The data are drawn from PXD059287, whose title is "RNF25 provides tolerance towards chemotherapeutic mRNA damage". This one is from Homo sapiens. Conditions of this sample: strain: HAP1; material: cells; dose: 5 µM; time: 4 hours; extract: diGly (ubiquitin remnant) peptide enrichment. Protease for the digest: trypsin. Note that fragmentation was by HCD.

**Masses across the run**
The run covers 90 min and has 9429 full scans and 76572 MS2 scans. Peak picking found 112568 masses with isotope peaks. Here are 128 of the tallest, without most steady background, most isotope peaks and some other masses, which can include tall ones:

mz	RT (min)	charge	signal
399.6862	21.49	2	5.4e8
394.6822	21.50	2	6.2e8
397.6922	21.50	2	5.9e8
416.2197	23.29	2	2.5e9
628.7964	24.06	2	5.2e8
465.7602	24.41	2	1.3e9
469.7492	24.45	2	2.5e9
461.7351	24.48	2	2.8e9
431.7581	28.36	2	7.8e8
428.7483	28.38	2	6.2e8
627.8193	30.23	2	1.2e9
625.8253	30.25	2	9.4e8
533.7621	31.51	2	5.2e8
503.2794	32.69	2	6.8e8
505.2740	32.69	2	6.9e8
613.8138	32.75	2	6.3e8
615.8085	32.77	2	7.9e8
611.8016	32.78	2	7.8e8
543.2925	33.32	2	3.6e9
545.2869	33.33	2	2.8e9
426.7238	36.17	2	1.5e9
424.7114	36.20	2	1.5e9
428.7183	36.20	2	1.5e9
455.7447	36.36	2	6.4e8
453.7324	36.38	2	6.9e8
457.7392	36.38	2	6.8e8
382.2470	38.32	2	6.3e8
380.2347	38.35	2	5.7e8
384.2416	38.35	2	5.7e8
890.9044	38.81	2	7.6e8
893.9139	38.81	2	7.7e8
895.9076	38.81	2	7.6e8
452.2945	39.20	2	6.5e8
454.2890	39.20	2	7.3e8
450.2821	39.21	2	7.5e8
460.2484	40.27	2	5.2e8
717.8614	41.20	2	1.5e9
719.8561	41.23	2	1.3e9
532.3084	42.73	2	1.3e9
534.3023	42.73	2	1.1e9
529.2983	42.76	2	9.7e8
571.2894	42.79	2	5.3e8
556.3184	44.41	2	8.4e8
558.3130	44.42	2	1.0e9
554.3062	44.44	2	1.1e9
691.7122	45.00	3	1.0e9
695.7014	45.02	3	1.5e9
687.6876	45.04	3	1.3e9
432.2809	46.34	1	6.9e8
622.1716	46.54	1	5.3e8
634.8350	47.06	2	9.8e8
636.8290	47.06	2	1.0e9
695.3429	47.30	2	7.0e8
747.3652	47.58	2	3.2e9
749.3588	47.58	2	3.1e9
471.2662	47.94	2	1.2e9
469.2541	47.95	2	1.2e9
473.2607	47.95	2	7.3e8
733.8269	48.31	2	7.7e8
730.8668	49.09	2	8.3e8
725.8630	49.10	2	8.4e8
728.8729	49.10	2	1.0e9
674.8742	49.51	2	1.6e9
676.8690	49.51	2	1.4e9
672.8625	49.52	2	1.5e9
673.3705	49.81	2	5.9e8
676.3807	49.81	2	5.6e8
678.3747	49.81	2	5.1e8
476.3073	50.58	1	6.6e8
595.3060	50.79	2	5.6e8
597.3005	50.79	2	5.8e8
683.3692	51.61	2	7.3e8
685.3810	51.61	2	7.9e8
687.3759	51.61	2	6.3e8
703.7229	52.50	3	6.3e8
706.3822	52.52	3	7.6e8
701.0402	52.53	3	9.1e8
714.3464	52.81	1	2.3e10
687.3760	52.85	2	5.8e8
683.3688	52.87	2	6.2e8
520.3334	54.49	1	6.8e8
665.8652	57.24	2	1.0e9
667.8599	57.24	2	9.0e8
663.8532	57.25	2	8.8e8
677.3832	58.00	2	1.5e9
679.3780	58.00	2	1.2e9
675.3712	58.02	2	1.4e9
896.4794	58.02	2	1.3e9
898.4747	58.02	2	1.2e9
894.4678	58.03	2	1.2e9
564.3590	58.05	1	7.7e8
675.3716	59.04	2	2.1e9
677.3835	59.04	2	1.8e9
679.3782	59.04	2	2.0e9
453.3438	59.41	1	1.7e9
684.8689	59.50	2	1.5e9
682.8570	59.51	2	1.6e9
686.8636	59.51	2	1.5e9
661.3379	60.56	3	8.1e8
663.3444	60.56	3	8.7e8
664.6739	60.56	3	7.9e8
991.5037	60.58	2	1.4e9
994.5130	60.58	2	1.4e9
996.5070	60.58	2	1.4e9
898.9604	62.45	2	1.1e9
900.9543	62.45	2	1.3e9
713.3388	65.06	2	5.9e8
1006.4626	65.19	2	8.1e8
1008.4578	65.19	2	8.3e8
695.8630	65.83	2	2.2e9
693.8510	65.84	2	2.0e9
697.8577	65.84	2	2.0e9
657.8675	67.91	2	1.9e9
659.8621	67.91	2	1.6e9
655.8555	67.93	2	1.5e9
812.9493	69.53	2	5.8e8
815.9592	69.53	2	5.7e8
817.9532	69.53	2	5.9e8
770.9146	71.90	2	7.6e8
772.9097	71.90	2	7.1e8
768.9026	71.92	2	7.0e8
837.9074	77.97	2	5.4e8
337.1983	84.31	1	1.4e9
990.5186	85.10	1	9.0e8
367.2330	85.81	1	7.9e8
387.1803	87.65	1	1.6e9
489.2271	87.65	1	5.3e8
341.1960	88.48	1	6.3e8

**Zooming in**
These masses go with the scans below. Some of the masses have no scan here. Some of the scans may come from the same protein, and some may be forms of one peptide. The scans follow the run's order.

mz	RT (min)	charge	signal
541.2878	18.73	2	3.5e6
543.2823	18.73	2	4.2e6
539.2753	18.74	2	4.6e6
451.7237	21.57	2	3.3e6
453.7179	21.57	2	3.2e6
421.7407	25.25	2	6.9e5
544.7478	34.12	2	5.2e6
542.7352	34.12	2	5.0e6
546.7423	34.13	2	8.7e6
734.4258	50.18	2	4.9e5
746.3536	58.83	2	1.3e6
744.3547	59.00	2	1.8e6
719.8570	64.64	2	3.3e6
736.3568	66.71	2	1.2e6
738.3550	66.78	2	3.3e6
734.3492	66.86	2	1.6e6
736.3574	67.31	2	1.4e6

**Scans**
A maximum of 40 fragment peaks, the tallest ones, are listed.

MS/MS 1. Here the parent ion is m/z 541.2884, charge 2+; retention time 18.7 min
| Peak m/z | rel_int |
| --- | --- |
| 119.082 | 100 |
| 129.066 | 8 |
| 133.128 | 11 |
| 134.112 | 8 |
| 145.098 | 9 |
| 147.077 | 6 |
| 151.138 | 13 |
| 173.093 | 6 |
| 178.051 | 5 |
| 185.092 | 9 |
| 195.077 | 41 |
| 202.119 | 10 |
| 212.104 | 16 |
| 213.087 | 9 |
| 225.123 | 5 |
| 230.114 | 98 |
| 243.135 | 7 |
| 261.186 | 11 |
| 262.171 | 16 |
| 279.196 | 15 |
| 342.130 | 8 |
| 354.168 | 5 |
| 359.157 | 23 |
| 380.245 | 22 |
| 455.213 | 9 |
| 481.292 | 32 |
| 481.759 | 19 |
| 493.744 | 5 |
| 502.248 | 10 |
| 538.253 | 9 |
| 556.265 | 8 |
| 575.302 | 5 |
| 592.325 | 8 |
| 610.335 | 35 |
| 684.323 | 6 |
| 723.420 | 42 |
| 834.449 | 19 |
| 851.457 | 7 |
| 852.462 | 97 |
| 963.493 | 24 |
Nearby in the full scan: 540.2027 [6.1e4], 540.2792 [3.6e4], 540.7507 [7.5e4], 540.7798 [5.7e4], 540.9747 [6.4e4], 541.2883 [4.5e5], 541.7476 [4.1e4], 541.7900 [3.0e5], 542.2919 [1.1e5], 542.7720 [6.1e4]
Peak annotations: y1 +K(+4) = 151.14, y2 +Q = 279.20, y3 +T = 380.25, y4 +T = 481.29, y5 +E = 610.34, y6 +L = 723.42, y7 +E = 852.46, b2 +TQ = 230.11, b3 +E = 359.16, y1-H2O = 133.13, y1-NH3 = 134.11, y2-H2O = 261.19, y2-NH3 = 262.17, y5-H2O = 592.33, y7-H2O = 834.45, y8-NH3 = 963.49, y8-H2O^2 = 481.76, b2-H2O = 212.10, b2-NH3 = 213.09, b3-NH3 = 342.13, b4-NH3 = 455.21, b6-H2O = 684.32, a2 = 202.12, internal EL-H2O = 225.12, internal EL = 243.14
Best candidate: TQELETTQK(+4) (99%)

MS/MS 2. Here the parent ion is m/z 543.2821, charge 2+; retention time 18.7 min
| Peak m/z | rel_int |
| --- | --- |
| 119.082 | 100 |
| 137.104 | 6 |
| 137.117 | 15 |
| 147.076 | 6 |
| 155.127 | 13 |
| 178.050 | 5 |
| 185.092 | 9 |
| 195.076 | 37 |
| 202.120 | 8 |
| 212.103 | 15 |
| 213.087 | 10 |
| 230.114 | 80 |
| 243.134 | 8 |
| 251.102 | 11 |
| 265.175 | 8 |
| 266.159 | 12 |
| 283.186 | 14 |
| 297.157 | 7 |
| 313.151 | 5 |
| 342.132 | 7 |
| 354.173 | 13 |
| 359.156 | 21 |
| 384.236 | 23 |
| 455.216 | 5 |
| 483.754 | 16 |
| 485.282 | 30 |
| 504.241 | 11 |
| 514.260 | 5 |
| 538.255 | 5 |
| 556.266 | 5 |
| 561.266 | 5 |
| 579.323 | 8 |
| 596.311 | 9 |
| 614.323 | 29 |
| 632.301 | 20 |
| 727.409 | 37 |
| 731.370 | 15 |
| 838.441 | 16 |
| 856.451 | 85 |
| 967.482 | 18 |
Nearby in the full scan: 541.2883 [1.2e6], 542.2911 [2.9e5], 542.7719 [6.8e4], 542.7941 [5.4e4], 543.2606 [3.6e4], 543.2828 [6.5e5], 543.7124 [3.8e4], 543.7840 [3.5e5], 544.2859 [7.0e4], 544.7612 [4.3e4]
Against scan 1, the neutral mass is about 3.99 Da heavier. The peaks in common include that scan's b2 and b3. Moved by the same mass: that scan's y1 to 155.13, y2 to 283.19, y3 to 384.24, y4 to 485.28, y5 to 614.32.
Peak annotations: y1 +K(+8) = 155.13, y2 +Q = 283.19, y3 +T = 384.24, y4 +T = 485.28, y5 +E = 614.32, y6 +L = 727.41, y7 +E = 856.45, b2 +TQ = 230.11, b3 +E = 359.16, y1-H2O = 137.12, y2-H2O = 265.18, y2-NH3 = 266.16, y5-H2O = 596.31, y7-H2O = 838.44, y8-NH3 = 967.48, y8-H2O^2 = 483.75, b2-H2O = 212.10, b2-NH3 = 213.09, b3-NH3 = 342.13, b4-NH3 = 455.22, a2 = 202.12, internal EL = 243.13
Best candidate: TQELETTQK(+8) (99%)

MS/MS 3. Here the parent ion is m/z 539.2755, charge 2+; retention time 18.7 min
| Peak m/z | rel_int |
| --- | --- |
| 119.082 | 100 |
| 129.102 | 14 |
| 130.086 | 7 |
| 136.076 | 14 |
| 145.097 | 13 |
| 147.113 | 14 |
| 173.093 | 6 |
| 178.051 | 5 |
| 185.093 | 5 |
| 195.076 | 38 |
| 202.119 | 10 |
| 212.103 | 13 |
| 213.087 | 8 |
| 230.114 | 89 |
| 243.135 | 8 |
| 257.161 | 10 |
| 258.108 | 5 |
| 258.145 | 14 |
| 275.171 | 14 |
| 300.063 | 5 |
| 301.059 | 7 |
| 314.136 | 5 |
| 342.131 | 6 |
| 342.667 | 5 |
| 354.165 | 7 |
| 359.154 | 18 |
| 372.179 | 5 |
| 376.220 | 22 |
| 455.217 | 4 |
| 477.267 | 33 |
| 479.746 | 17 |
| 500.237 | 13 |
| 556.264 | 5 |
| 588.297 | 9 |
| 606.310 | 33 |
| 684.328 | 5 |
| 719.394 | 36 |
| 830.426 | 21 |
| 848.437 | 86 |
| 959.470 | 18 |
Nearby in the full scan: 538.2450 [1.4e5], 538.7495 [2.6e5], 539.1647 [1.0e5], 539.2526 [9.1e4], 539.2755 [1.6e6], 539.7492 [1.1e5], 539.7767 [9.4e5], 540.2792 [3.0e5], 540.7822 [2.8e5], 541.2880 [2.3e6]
Relative to scan 1, this peptide measures about 4.03 Da lighter. Shared peaks include that scan's b2 and b3. Moved by the same mass: that scan's y1 to 147.11, y2 to 275.17, y3 to 376.22, y4 to 477.27, y5 to 606.31.
Peak annotations: y1 +K = 147.11, y2 +Q = 275.17, y3 +T = 376.22, y4 +T = 477.27, y5 +E = 606.31, y6 +L = 719.39, y7 +E = 848.44, b2 +TQ = 230.11, b3 +E = 359.15, y1-H2O = 129.10, y1-NH3 = 130.09, y2-H2O = 257.16, y2-NH3 = 258.15, y5-H2O = 588.30, y7-H2O = 830.43, y8-NH3 = 959.47, y8-H2O^2 = 479.75, b2-H2O = 212.10, b2-NH3 = 213.09, b3-NH3 = 342.13, b4-NH3 = 455.22, a2 = 202.12, internal EL = 243.14, internal QE = 258.11, internal ELE-H2O = 354.17, internal ELE = 372.18, internal QELE = 500.24
Best candidate: TQELETTQK (99%)

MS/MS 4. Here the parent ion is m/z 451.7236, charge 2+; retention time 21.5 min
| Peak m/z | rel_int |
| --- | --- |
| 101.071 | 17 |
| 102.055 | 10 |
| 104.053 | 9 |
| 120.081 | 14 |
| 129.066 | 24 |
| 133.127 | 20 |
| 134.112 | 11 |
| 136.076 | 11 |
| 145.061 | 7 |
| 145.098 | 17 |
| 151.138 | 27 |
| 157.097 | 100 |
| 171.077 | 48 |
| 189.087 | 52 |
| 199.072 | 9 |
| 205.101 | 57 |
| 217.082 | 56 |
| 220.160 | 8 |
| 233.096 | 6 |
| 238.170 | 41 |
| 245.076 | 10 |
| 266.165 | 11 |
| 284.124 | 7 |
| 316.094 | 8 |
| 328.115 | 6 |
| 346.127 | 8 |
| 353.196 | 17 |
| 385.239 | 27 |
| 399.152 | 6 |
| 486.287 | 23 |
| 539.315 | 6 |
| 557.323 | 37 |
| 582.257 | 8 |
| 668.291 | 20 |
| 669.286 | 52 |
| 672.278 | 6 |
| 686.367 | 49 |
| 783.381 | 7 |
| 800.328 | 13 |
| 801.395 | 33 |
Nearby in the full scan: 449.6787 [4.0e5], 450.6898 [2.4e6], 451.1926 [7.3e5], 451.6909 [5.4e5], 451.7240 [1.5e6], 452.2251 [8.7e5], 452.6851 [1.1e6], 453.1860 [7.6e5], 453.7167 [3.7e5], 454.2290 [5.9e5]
Peak annotations: y1 +K(+4) = 151.14, y2 +S = 238.17, y3 +F = 385.24, y4 +T = 486.29, y5 +A = 557.32, y6 +E = 686.37, y7 +D = 801.40, b2 +TD = 217.08, b3 +E = 346.13, y1-H2O = 133.13, y1-NH3 = 134.11, y2-H2O = 220.16, y5-H2O = 539.32, y7-H2O = 783.38, b2-H2O = 199.07, b3-H2O = 328.12, b4-H2O = 399.15, a2 = 189.09, internal DE = 245.08, E immonium = 102.06, F immonium = 120.08
Best candidate: TDEATFSK(+4) (99%)

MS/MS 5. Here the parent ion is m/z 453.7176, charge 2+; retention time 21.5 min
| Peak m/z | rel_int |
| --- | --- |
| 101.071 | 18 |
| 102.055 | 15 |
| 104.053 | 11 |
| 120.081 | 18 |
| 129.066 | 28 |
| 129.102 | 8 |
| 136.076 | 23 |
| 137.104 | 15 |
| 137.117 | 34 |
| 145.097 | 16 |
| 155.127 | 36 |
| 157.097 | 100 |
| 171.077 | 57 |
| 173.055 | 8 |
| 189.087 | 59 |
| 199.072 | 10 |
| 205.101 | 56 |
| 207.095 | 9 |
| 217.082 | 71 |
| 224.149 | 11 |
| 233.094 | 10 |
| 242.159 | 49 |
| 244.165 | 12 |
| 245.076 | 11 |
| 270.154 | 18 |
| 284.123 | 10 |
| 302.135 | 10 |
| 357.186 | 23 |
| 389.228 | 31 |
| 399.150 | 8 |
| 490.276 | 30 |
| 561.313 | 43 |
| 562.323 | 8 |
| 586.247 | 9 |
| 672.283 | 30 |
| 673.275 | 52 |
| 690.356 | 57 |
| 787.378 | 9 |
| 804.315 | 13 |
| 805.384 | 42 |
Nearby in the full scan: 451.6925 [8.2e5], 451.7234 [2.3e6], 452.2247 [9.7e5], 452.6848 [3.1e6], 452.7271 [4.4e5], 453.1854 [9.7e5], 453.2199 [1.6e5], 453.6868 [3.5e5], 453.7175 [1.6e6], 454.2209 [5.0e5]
Relative to scan 4, this peptide measures about 3.99 Da heavier. Shared peaks include that scan's b2. Moved by the same mass: that scan's y1 to 155.13, y2 to 242.16, y3 to 389.23, y4 to 490.28, y5 to 561.31.
Peak annotations: y1 +K(+8) = 155.13, y2 +S = 242.16, y3 +F = 389.23, y4 +T = 490.28, y5 +A = 561.31, y6 +E = 690.36, y7 +D = 805.38, b2 +TD = 217.08, y1-H2O = 137.12, y2-H2O = 224.15, y7-H2O = 787.38, b2-H2O = 199.07, b4-H2O = 399.15, a2 = 189.09, internal DE = 245.08, internal EAT-H2O = 284.12, internal EAT = 302.14, E immonium = 102.06, F immonium = 120.08
Best candidate: TDEATFSK(+8) (99%)

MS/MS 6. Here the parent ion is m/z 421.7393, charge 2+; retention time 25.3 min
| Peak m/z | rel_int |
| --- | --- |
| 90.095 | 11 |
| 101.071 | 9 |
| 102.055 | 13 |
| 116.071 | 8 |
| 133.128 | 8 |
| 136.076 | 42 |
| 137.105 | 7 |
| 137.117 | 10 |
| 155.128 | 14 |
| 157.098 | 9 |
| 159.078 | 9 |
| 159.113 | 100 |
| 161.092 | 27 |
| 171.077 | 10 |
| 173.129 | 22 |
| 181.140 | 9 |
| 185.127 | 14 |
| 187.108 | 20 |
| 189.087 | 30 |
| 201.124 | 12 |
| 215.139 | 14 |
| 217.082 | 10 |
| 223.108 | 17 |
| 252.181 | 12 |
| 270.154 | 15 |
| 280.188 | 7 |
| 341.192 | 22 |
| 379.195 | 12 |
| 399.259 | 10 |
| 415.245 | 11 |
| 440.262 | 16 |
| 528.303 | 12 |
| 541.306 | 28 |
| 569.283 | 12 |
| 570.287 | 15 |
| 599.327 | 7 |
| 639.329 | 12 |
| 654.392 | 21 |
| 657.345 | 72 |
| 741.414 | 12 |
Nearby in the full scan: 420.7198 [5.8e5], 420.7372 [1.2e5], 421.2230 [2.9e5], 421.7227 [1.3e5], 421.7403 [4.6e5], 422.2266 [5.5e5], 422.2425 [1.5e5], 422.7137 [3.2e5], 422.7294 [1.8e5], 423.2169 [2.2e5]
Peak annotations: y1 +K(+8) = 155.13, y2 +D = 270.15, y3 +A = 341.19, y4 +V = 440.26, y5 +T = 541.31, y6 +L = 654.39, y7 +S = 741.41, b2 +TS = 189.09, y1-H2O = 137.12, b2-H2O = 171.08, a2 = 161.09
Best candidate: TSLTVADK(+8) (99%)

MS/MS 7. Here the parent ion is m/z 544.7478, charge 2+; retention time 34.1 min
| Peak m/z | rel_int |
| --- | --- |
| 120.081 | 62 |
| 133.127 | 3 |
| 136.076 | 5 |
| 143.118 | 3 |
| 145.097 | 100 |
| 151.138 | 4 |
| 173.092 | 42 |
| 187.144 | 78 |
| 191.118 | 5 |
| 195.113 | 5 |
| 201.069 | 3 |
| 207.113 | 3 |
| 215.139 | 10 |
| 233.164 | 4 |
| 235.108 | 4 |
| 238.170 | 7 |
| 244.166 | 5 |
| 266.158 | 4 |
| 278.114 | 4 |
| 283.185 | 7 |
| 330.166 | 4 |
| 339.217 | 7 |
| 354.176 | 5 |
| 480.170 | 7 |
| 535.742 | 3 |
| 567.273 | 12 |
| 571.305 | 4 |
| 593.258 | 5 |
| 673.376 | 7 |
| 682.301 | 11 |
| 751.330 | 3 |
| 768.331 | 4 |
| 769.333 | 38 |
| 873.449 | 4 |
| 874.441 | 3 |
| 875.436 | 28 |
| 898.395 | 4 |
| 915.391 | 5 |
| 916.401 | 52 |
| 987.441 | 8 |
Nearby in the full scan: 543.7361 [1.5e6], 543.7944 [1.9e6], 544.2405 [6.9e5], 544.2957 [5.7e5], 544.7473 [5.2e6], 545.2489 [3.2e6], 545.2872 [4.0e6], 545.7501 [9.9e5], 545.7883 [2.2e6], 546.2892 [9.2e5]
Peak annotations: y1 +K[+4.0251] = 151.14, y2 +S = 238.17, y3 +T = 339.22, y4 +C[+125.0477] = 567.27, y5 +D = 682.30, y6 +S = 769.33, y7 +F = 916.40, y8 +A = 987.44, b2 +TA = 173.09, y1-H2O = 133.13, y6-H2O = 751.33, y7-H2O = 898.40, a2 = 145.10, p-H2O^2 = 535.74, internal FS-CO = 207.11, internal FS = 235.11, F immonium = 120.08
Best candidate: TAFSDC[+125.0477]TSK[+4.0251] (90%)

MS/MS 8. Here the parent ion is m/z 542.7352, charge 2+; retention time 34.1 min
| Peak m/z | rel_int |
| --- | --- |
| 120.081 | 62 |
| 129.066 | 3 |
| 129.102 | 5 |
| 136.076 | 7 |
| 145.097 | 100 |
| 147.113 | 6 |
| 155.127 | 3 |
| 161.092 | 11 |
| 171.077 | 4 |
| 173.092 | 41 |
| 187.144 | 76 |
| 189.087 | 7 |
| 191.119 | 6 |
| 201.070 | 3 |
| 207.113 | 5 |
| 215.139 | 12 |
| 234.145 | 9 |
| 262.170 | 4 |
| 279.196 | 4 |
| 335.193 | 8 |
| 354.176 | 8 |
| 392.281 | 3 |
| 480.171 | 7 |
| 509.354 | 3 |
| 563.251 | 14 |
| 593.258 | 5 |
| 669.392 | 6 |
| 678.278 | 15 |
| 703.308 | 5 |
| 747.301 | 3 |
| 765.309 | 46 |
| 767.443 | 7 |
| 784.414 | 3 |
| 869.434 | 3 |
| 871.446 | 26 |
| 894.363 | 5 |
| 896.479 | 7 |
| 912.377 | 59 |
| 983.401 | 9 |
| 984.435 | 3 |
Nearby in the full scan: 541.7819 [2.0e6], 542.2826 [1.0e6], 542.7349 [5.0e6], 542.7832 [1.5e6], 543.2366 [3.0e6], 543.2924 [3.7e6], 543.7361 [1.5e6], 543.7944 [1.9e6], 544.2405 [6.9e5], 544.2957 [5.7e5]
Compared with scan 7, the neutral mass is about 4.03 Da lighter. Recurring here: scan 7's b2. Shifted by that mass: that scan's y1 to 147.11, y2 to 234.15, y3 to 335.19, y4 to 563.25, y5 to 678.28.
Peak annotations: y1 +K = 147.11, y2 +S = 234.15, y3 +T = 335.19, y4 +C[+125.0477] = 563.25, y5 +D = 678.28, y6 +S = 765.31, y7 +F = 912.38, b2 +TA = 173.09, y1-H2O = 129.10, y6-H2O = 747.30, y7-H2O = 894.36, a2 = 145.10, internal TS-CO = 161.09, internal TS-H2O = 171.08, internal TS = 189.09, F immonium = 120.08
Best candidate: TAFSDC[+125.0477]TSK (90%)

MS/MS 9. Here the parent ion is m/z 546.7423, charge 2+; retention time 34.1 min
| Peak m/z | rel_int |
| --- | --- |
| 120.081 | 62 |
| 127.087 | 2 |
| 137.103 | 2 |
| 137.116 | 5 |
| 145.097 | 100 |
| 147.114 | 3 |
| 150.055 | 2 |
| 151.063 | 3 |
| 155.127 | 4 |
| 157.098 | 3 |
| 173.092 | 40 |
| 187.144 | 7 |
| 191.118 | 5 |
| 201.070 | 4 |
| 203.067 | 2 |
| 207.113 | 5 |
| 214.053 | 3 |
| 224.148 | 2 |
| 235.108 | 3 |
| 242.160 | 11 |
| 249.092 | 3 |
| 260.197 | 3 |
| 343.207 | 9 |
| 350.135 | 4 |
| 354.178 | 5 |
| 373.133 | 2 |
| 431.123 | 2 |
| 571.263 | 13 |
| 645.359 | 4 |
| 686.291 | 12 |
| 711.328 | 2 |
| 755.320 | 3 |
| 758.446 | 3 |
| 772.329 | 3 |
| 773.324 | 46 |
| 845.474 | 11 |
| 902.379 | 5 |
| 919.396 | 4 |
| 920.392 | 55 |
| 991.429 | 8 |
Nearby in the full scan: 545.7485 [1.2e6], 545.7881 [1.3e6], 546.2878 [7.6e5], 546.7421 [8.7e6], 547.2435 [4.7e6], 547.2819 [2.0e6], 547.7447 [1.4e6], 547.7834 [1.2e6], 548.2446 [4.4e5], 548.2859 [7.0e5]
Relative to scan 8, the neutral mass is about 8.01 Da heavier. Shared peaks include that scan's b2. Moved by the same mass: that scan's y1 to 155.13, y2 to 242.16, y3 to 343.21, y4 to 571.26, y5 to 686.29.
Peak annotations: y1 +K[+8.0142] = 155.13, y2 +S = 242.16, y3 +T = 343.21, y4 +C[+125.0477] = 571.26, y5 +D = 686.29, y6 +S = 773.32, y7 +F = 920.39, y8 +A = 991.43, b2 +TA = 173.09, y1-H2O = 137.12, y2-H2O = 224.15, y6-H2O = 755.32, y7-H2O = 902.38, a2 = 145.10, internal SD = 203.07, internal FS-CO = 207.11, internal FS = 235.11, internal FSD = 350.14, internal SDC[+125.0477] = 431.12, F immonium = 120.08
Best candidate: TAFSDC[+125.0477]TSK[+8.0142] (90%)

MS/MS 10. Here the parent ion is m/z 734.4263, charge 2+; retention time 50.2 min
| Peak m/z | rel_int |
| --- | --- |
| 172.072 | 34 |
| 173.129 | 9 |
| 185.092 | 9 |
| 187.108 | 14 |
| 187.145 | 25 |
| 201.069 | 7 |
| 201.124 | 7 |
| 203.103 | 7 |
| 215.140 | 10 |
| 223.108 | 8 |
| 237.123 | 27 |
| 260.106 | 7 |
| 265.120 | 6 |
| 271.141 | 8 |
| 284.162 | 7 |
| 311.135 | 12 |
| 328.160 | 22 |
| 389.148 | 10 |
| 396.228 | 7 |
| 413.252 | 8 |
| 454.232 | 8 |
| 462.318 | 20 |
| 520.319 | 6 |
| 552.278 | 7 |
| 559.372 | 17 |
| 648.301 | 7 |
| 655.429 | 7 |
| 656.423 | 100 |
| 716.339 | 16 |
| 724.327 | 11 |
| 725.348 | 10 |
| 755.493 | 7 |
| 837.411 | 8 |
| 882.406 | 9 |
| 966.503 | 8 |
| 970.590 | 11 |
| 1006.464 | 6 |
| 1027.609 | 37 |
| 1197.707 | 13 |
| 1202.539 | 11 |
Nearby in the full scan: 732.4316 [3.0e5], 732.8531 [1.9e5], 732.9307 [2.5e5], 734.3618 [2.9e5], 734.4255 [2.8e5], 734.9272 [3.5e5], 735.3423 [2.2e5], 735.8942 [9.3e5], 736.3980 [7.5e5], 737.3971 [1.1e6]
Peak annotations: y4 = 462.32, y5 +P = 559.37, y6 +P = 656.42, y7 +V = 755.49, y10 +GSA = 970.59, y11 +G = 1027.61, y13 +GI = 1197.71, b2 +GN = 172.07, b3 +V = 271.14, b4 +G = 328.16, b4-NH3 = 311.14
Best candidate: GNVGIGGSAVPPPPIK(+8) (99%)

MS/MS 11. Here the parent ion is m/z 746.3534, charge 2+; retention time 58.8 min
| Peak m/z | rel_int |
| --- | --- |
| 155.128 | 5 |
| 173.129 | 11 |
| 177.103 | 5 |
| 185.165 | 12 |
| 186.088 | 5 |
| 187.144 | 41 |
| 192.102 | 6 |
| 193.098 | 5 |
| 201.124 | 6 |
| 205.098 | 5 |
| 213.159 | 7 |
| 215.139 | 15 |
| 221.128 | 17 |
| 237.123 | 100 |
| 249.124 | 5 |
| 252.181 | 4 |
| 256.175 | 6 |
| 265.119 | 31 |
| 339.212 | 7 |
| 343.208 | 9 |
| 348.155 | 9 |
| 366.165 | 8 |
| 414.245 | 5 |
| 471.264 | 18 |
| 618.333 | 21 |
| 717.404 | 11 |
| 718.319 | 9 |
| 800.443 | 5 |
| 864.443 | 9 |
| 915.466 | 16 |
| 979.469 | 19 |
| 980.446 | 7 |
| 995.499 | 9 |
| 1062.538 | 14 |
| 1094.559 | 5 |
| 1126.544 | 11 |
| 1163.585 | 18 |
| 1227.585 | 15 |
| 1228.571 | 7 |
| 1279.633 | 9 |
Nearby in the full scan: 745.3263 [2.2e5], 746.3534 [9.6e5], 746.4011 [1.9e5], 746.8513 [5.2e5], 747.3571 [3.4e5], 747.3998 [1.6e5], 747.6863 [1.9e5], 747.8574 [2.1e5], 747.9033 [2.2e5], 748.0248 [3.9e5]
Peak annotations: y1 +K(+8) = 155.13, y2 +T = 256.18, y3 +S = 343.21, y4 +A = 414.25, y5 +G = 471.26, y6 +F = 618.33, y7 +V = 717.40, y8 +M(ox) = 864.44, y9 +D = 979.47, y10 +F = 1126.54, y11 +T = 1227.59, b2 +TY = 265.12, b3 +T = 366.17, y8-CH4SO = 800.44, y9-CH4SO = 915.47, y10-CH4SO = 1062.54, y11-CH4SO = 1163.59, b3-H2O = 348.16, a2 = 237.12, internal FG-CO = 177.10, internal FG = 205.10, internal TF-CO = 221.13, internal TF = 249.12
Best candidate: TYTFDM(ox)VFGASTK(+8) (99%)

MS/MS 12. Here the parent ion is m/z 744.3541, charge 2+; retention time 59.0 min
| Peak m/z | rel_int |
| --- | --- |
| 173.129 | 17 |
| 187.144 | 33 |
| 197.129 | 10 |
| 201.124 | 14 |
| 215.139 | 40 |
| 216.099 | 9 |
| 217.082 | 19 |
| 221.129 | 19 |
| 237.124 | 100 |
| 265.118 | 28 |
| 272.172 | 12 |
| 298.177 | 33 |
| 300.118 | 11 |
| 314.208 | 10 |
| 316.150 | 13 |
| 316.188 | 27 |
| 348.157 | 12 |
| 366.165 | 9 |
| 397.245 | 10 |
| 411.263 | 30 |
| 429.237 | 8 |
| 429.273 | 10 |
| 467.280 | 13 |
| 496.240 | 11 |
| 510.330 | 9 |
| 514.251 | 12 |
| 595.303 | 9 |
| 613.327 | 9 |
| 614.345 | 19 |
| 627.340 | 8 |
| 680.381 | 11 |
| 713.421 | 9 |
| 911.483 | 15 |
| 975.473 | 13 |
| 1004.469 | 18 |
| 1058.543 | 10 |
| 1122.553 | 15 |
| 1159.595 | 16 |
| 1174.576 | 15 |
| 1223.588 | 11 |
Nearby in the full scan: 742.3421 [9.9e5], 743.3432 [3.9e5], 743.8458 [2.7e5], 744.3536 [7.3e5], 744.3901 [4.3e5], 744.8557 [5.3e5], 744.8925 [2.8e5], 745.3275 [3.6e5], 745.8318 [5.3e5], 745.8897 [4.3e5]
Against scan 11, this peptide measures about 4.00 Da lighter. The peaks in common include scan 11's b2 and b3. Shifted by that mass: scan 11's y6 to 614.35, y7 to 713.42, y9 to 975.47, y10 to 1122.55, y11 to 1223.59.
Peak annotations: y5 = 467.28, y6 +F = 614.35, y7 +V = 713.42, y9 +DM(ox) = 975.47, y10 +F = 1122.55, y11 +T = 1223.59, b2 +TY = 265.12, b3 +T = 366.17, y9-CH4SO = 911.48, y10-CH4SO = 1058.54, y11-CH4SO = 1159.60, b3-H2O = 348.16, a2 = 237.12, internal GAS = 216.10
Best candidate: TYTFDM(ox)VFGASTK(+4) (99%)

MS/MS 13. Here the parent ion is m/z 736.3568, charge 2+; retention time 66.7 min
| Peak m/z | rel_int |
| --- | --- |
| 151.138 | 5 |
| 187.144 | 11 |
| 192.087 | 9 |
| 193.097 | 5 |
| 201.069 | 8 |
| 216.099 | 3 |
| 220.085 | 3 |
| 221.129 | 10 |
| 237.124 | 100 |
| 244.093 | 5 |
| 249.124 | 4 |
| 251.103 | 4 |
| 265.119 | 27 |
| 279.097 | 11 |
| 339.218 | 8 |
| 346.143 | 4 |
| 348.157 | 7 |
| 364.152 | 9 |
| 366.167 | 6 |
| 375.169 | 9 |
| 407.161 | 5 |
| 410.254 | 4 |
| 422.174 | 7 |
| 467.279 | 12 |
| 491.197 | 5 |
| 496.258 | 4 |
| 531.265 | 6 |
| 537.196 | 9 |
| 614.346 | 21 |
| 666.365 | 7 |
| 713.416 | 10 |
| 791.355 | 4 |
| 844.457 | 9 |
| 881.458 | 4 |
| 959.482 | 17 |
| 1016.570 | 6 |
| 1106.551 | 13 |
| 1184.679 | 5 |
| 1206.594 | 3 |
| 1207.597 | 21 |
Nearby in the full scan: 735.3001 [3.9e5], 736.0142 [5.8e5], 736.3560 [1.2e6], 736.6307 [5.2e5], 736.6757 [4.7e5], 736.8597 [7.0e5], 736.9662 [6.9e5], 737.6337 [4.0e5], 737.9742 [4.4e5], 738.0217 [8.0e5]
Compared with scan 12, the neutral mass is about 15.99 Da lighter. Shared peaks include that scan's b2, b3, y5, y6 and y7. Moved by the same mass: that scan's y9 to 959.48, y10 to 1106.55, y11 to 1207.60.
Peak annotations: y1 +K(+4) = 151.14, y3 +ST = 339.22, y4 +A = 410.25, y5 +G = 467.28, y6 +F = 614.35, y7 +V = 713.42, y8 +M = 844.46, y9 +D = 959.48, y10 +F = 1106.55, y11 +T = 1207.60, b2 +TY = 265.12, b3 +T = 366.17, b3-H2O = 348.16, a2 = 237.12, internal GAS = 216.10, internal TF-CO = 221.13, internal TF = 249.12, internal DMV = 346.14, internal TFD = 364.15
Best candidate: TYTFDMVFGASTK(+4) (99%)

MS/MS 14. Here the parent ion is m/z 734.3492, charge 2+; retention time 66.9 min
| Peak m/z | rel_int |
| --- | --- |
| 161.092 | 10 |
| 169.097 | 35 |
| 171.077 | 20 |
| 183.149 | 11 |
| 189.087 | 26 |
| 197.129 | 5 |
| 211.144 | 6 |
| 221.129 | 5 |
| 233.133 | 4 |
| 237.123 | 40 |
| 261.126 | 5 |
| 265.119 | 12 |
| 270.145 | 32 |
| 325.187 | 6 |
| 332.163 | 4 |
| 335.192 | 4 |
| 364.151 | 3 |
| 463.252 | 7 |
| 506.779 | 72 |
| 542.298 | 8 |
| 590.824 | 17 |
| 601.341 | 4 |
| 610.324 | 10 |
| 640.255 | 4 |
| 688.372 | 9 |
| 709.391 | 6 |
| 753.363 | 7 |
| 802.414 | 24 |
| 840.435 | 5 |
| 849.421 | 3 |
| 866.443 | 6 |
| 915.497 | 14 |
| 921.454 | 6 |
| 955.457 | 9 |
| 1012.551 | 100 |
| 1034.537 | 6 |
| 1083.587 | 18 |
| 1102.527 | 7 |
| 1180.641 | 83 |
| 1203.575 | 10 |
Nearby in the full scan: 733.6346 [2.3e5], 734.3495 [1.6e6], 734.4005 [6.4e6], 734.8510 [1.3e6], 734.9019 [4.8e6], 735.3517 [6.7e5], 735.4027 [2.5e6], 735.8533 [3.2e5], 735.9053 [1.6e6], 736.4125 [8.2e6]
Against scan 13, the neutral mass is about 4.02 Da lighter. Shared peaks include that scan's b2. Moved by the same mass: scan 13's y5 to 463.25, y6 to 610.32, y7 to 709.39, y8 to 840.44, y9 to 955.46.
Peak annotations: y3 +STK = 335.19, y5 +GA = 463.25, y6 +F = 610.32, y7 +V = 709.39, y8 +M = 840.44, y9 +D = 955.46, y10 +F = 1102.53, y11 +T = 1203.58, b2 +TY = 265.12, a2 = 237.12
Best candidate: TYTFDMVFGASTK (99%)

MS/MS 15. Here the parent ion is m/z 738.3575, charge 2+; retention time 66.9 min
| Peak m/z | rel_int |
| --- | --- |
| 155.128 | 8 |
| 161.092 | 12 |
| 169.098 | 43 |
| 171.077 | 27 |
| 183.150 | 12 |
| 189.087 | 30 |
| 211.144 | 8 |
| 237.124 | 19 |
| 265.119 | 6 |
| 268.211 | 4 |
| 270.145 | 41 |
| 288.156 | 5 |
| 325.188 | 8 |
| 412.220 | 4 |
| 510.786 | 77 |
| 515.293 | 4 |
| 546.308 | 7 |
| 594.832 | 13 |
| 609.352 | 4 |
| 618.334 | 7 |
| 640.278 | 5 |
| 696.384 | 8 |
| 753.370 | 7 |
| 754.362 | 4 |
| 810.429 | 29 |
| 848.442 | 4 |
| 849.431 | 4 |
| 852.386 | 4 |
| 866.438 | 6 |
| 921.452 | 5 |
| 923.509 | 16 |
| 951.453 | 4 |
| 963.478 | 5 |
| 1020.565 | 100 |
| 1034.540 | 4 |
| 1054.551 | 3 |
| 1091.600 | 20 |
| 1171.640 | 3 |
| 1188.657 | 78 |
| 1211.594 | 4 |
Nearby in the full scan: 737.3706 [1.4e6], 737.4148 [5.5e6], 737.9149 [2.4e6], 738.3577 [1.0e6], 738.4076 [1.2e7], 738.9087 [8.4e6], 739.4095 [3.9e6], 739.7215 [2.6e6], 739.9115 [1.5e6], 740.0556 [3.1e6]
Peak annotations: y1 +K(+8) = 155.13, y6 = 618.33, y8 +MV = 848.44, y9 +D = 963.48, y11 +TF = 1211.59, b2 +TY = 265.12, a2 = 237.12
Best candidate: TYTFDMVFGASTK(+8) (50%)

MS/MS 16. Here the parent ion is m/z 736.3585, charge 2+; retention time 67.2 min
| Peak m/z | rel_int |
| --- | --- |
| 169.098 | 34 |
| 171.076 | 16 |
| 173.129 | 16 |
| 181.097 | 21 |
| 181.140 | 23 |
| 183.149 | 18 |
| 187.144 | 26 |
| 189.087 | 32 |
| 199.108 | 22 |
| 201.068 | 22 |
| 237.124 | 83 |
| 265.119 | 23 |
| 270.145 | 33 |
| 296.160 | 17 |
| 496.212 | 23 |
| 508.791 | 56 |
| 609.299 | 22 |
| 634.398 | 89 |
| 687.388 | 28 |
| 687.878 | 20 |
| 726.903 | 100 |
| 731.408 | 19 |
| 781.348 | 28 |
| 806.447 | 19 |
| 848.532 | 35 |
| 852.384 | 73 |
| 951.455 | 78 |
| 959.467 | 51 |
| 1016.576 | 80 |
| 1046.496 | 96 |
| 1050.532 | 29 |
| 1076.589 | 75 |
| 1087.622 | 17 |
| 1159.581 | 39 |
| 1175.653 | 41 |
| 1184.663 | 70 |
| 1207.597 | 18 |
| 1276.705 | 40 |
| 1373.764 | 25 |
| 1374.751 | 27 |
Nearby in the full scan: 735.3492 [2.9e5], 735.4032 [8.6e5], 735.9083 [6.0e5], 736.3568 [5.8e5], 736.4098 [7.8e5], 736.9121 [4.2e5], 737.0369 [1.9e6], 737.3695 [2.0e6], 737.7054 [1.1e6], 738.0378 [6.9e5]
Peak annotations: -
Best candidate: no confident match

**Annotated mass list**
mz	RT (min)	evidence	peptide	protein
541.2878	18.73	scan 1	TQELETTQK(+4)	KIF11
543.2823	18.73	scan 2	TQELETTQK(+8)	KIF11
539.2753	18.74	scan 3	TQELETTQK	KIF11
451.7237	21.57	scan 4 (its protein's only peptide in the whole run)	TDEATFSK(+4)	AGK (rests on one peptide)
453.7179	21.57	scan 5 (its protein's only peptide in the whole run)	TDEATFSK(+8)	AGK (rests on one peptide)
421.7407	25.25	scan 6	TSLTVADK(+8)	KIF11
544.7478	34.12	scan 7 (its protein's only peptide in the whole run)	TAFSDC[+125.0477]TSK[+4.0251]	ARFRP1 (rests on one peptide)
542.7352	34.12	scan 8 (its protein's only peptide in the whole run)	TAFSDC[+125.0477]TSK	ARFRP1 (rests on one peptide)
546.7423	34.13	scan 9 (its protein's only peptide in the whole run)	TAFSDC[+125.0477]TSK[+8.0142]	ARFRP1 (rests on one peptide)
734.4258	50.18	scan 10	GNVGIGGSAVPPPPIK(+8)	YTHDF3
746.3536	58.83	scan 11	TYTFDM(ox)VFGASTK(+8)	KIF11
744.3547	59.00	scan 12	TYTFDM(ox)VFGASTK(+4)	KIF11
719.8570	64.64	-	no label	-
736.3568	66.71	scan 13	TYTFDMVFGASTK(+4)	KIF11
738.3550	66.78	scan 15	TYTFDMVFGASTK(+8) (only a guess)	KIF11, if the peptide is right
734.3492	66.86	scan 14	TYTFDMVFGASTK	KIF11
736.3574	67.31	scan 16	no label	-

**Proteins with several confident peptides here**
- Scans 1, 2, 3, 6, 11, 12, 13 and 14: 3 peptides of Kinesin-like protein KIF11 (KIF11, P52732). These scans cover residues 65-77, 458-466 and 660-667 of its 1056 residues. Scan 15 may belong here too.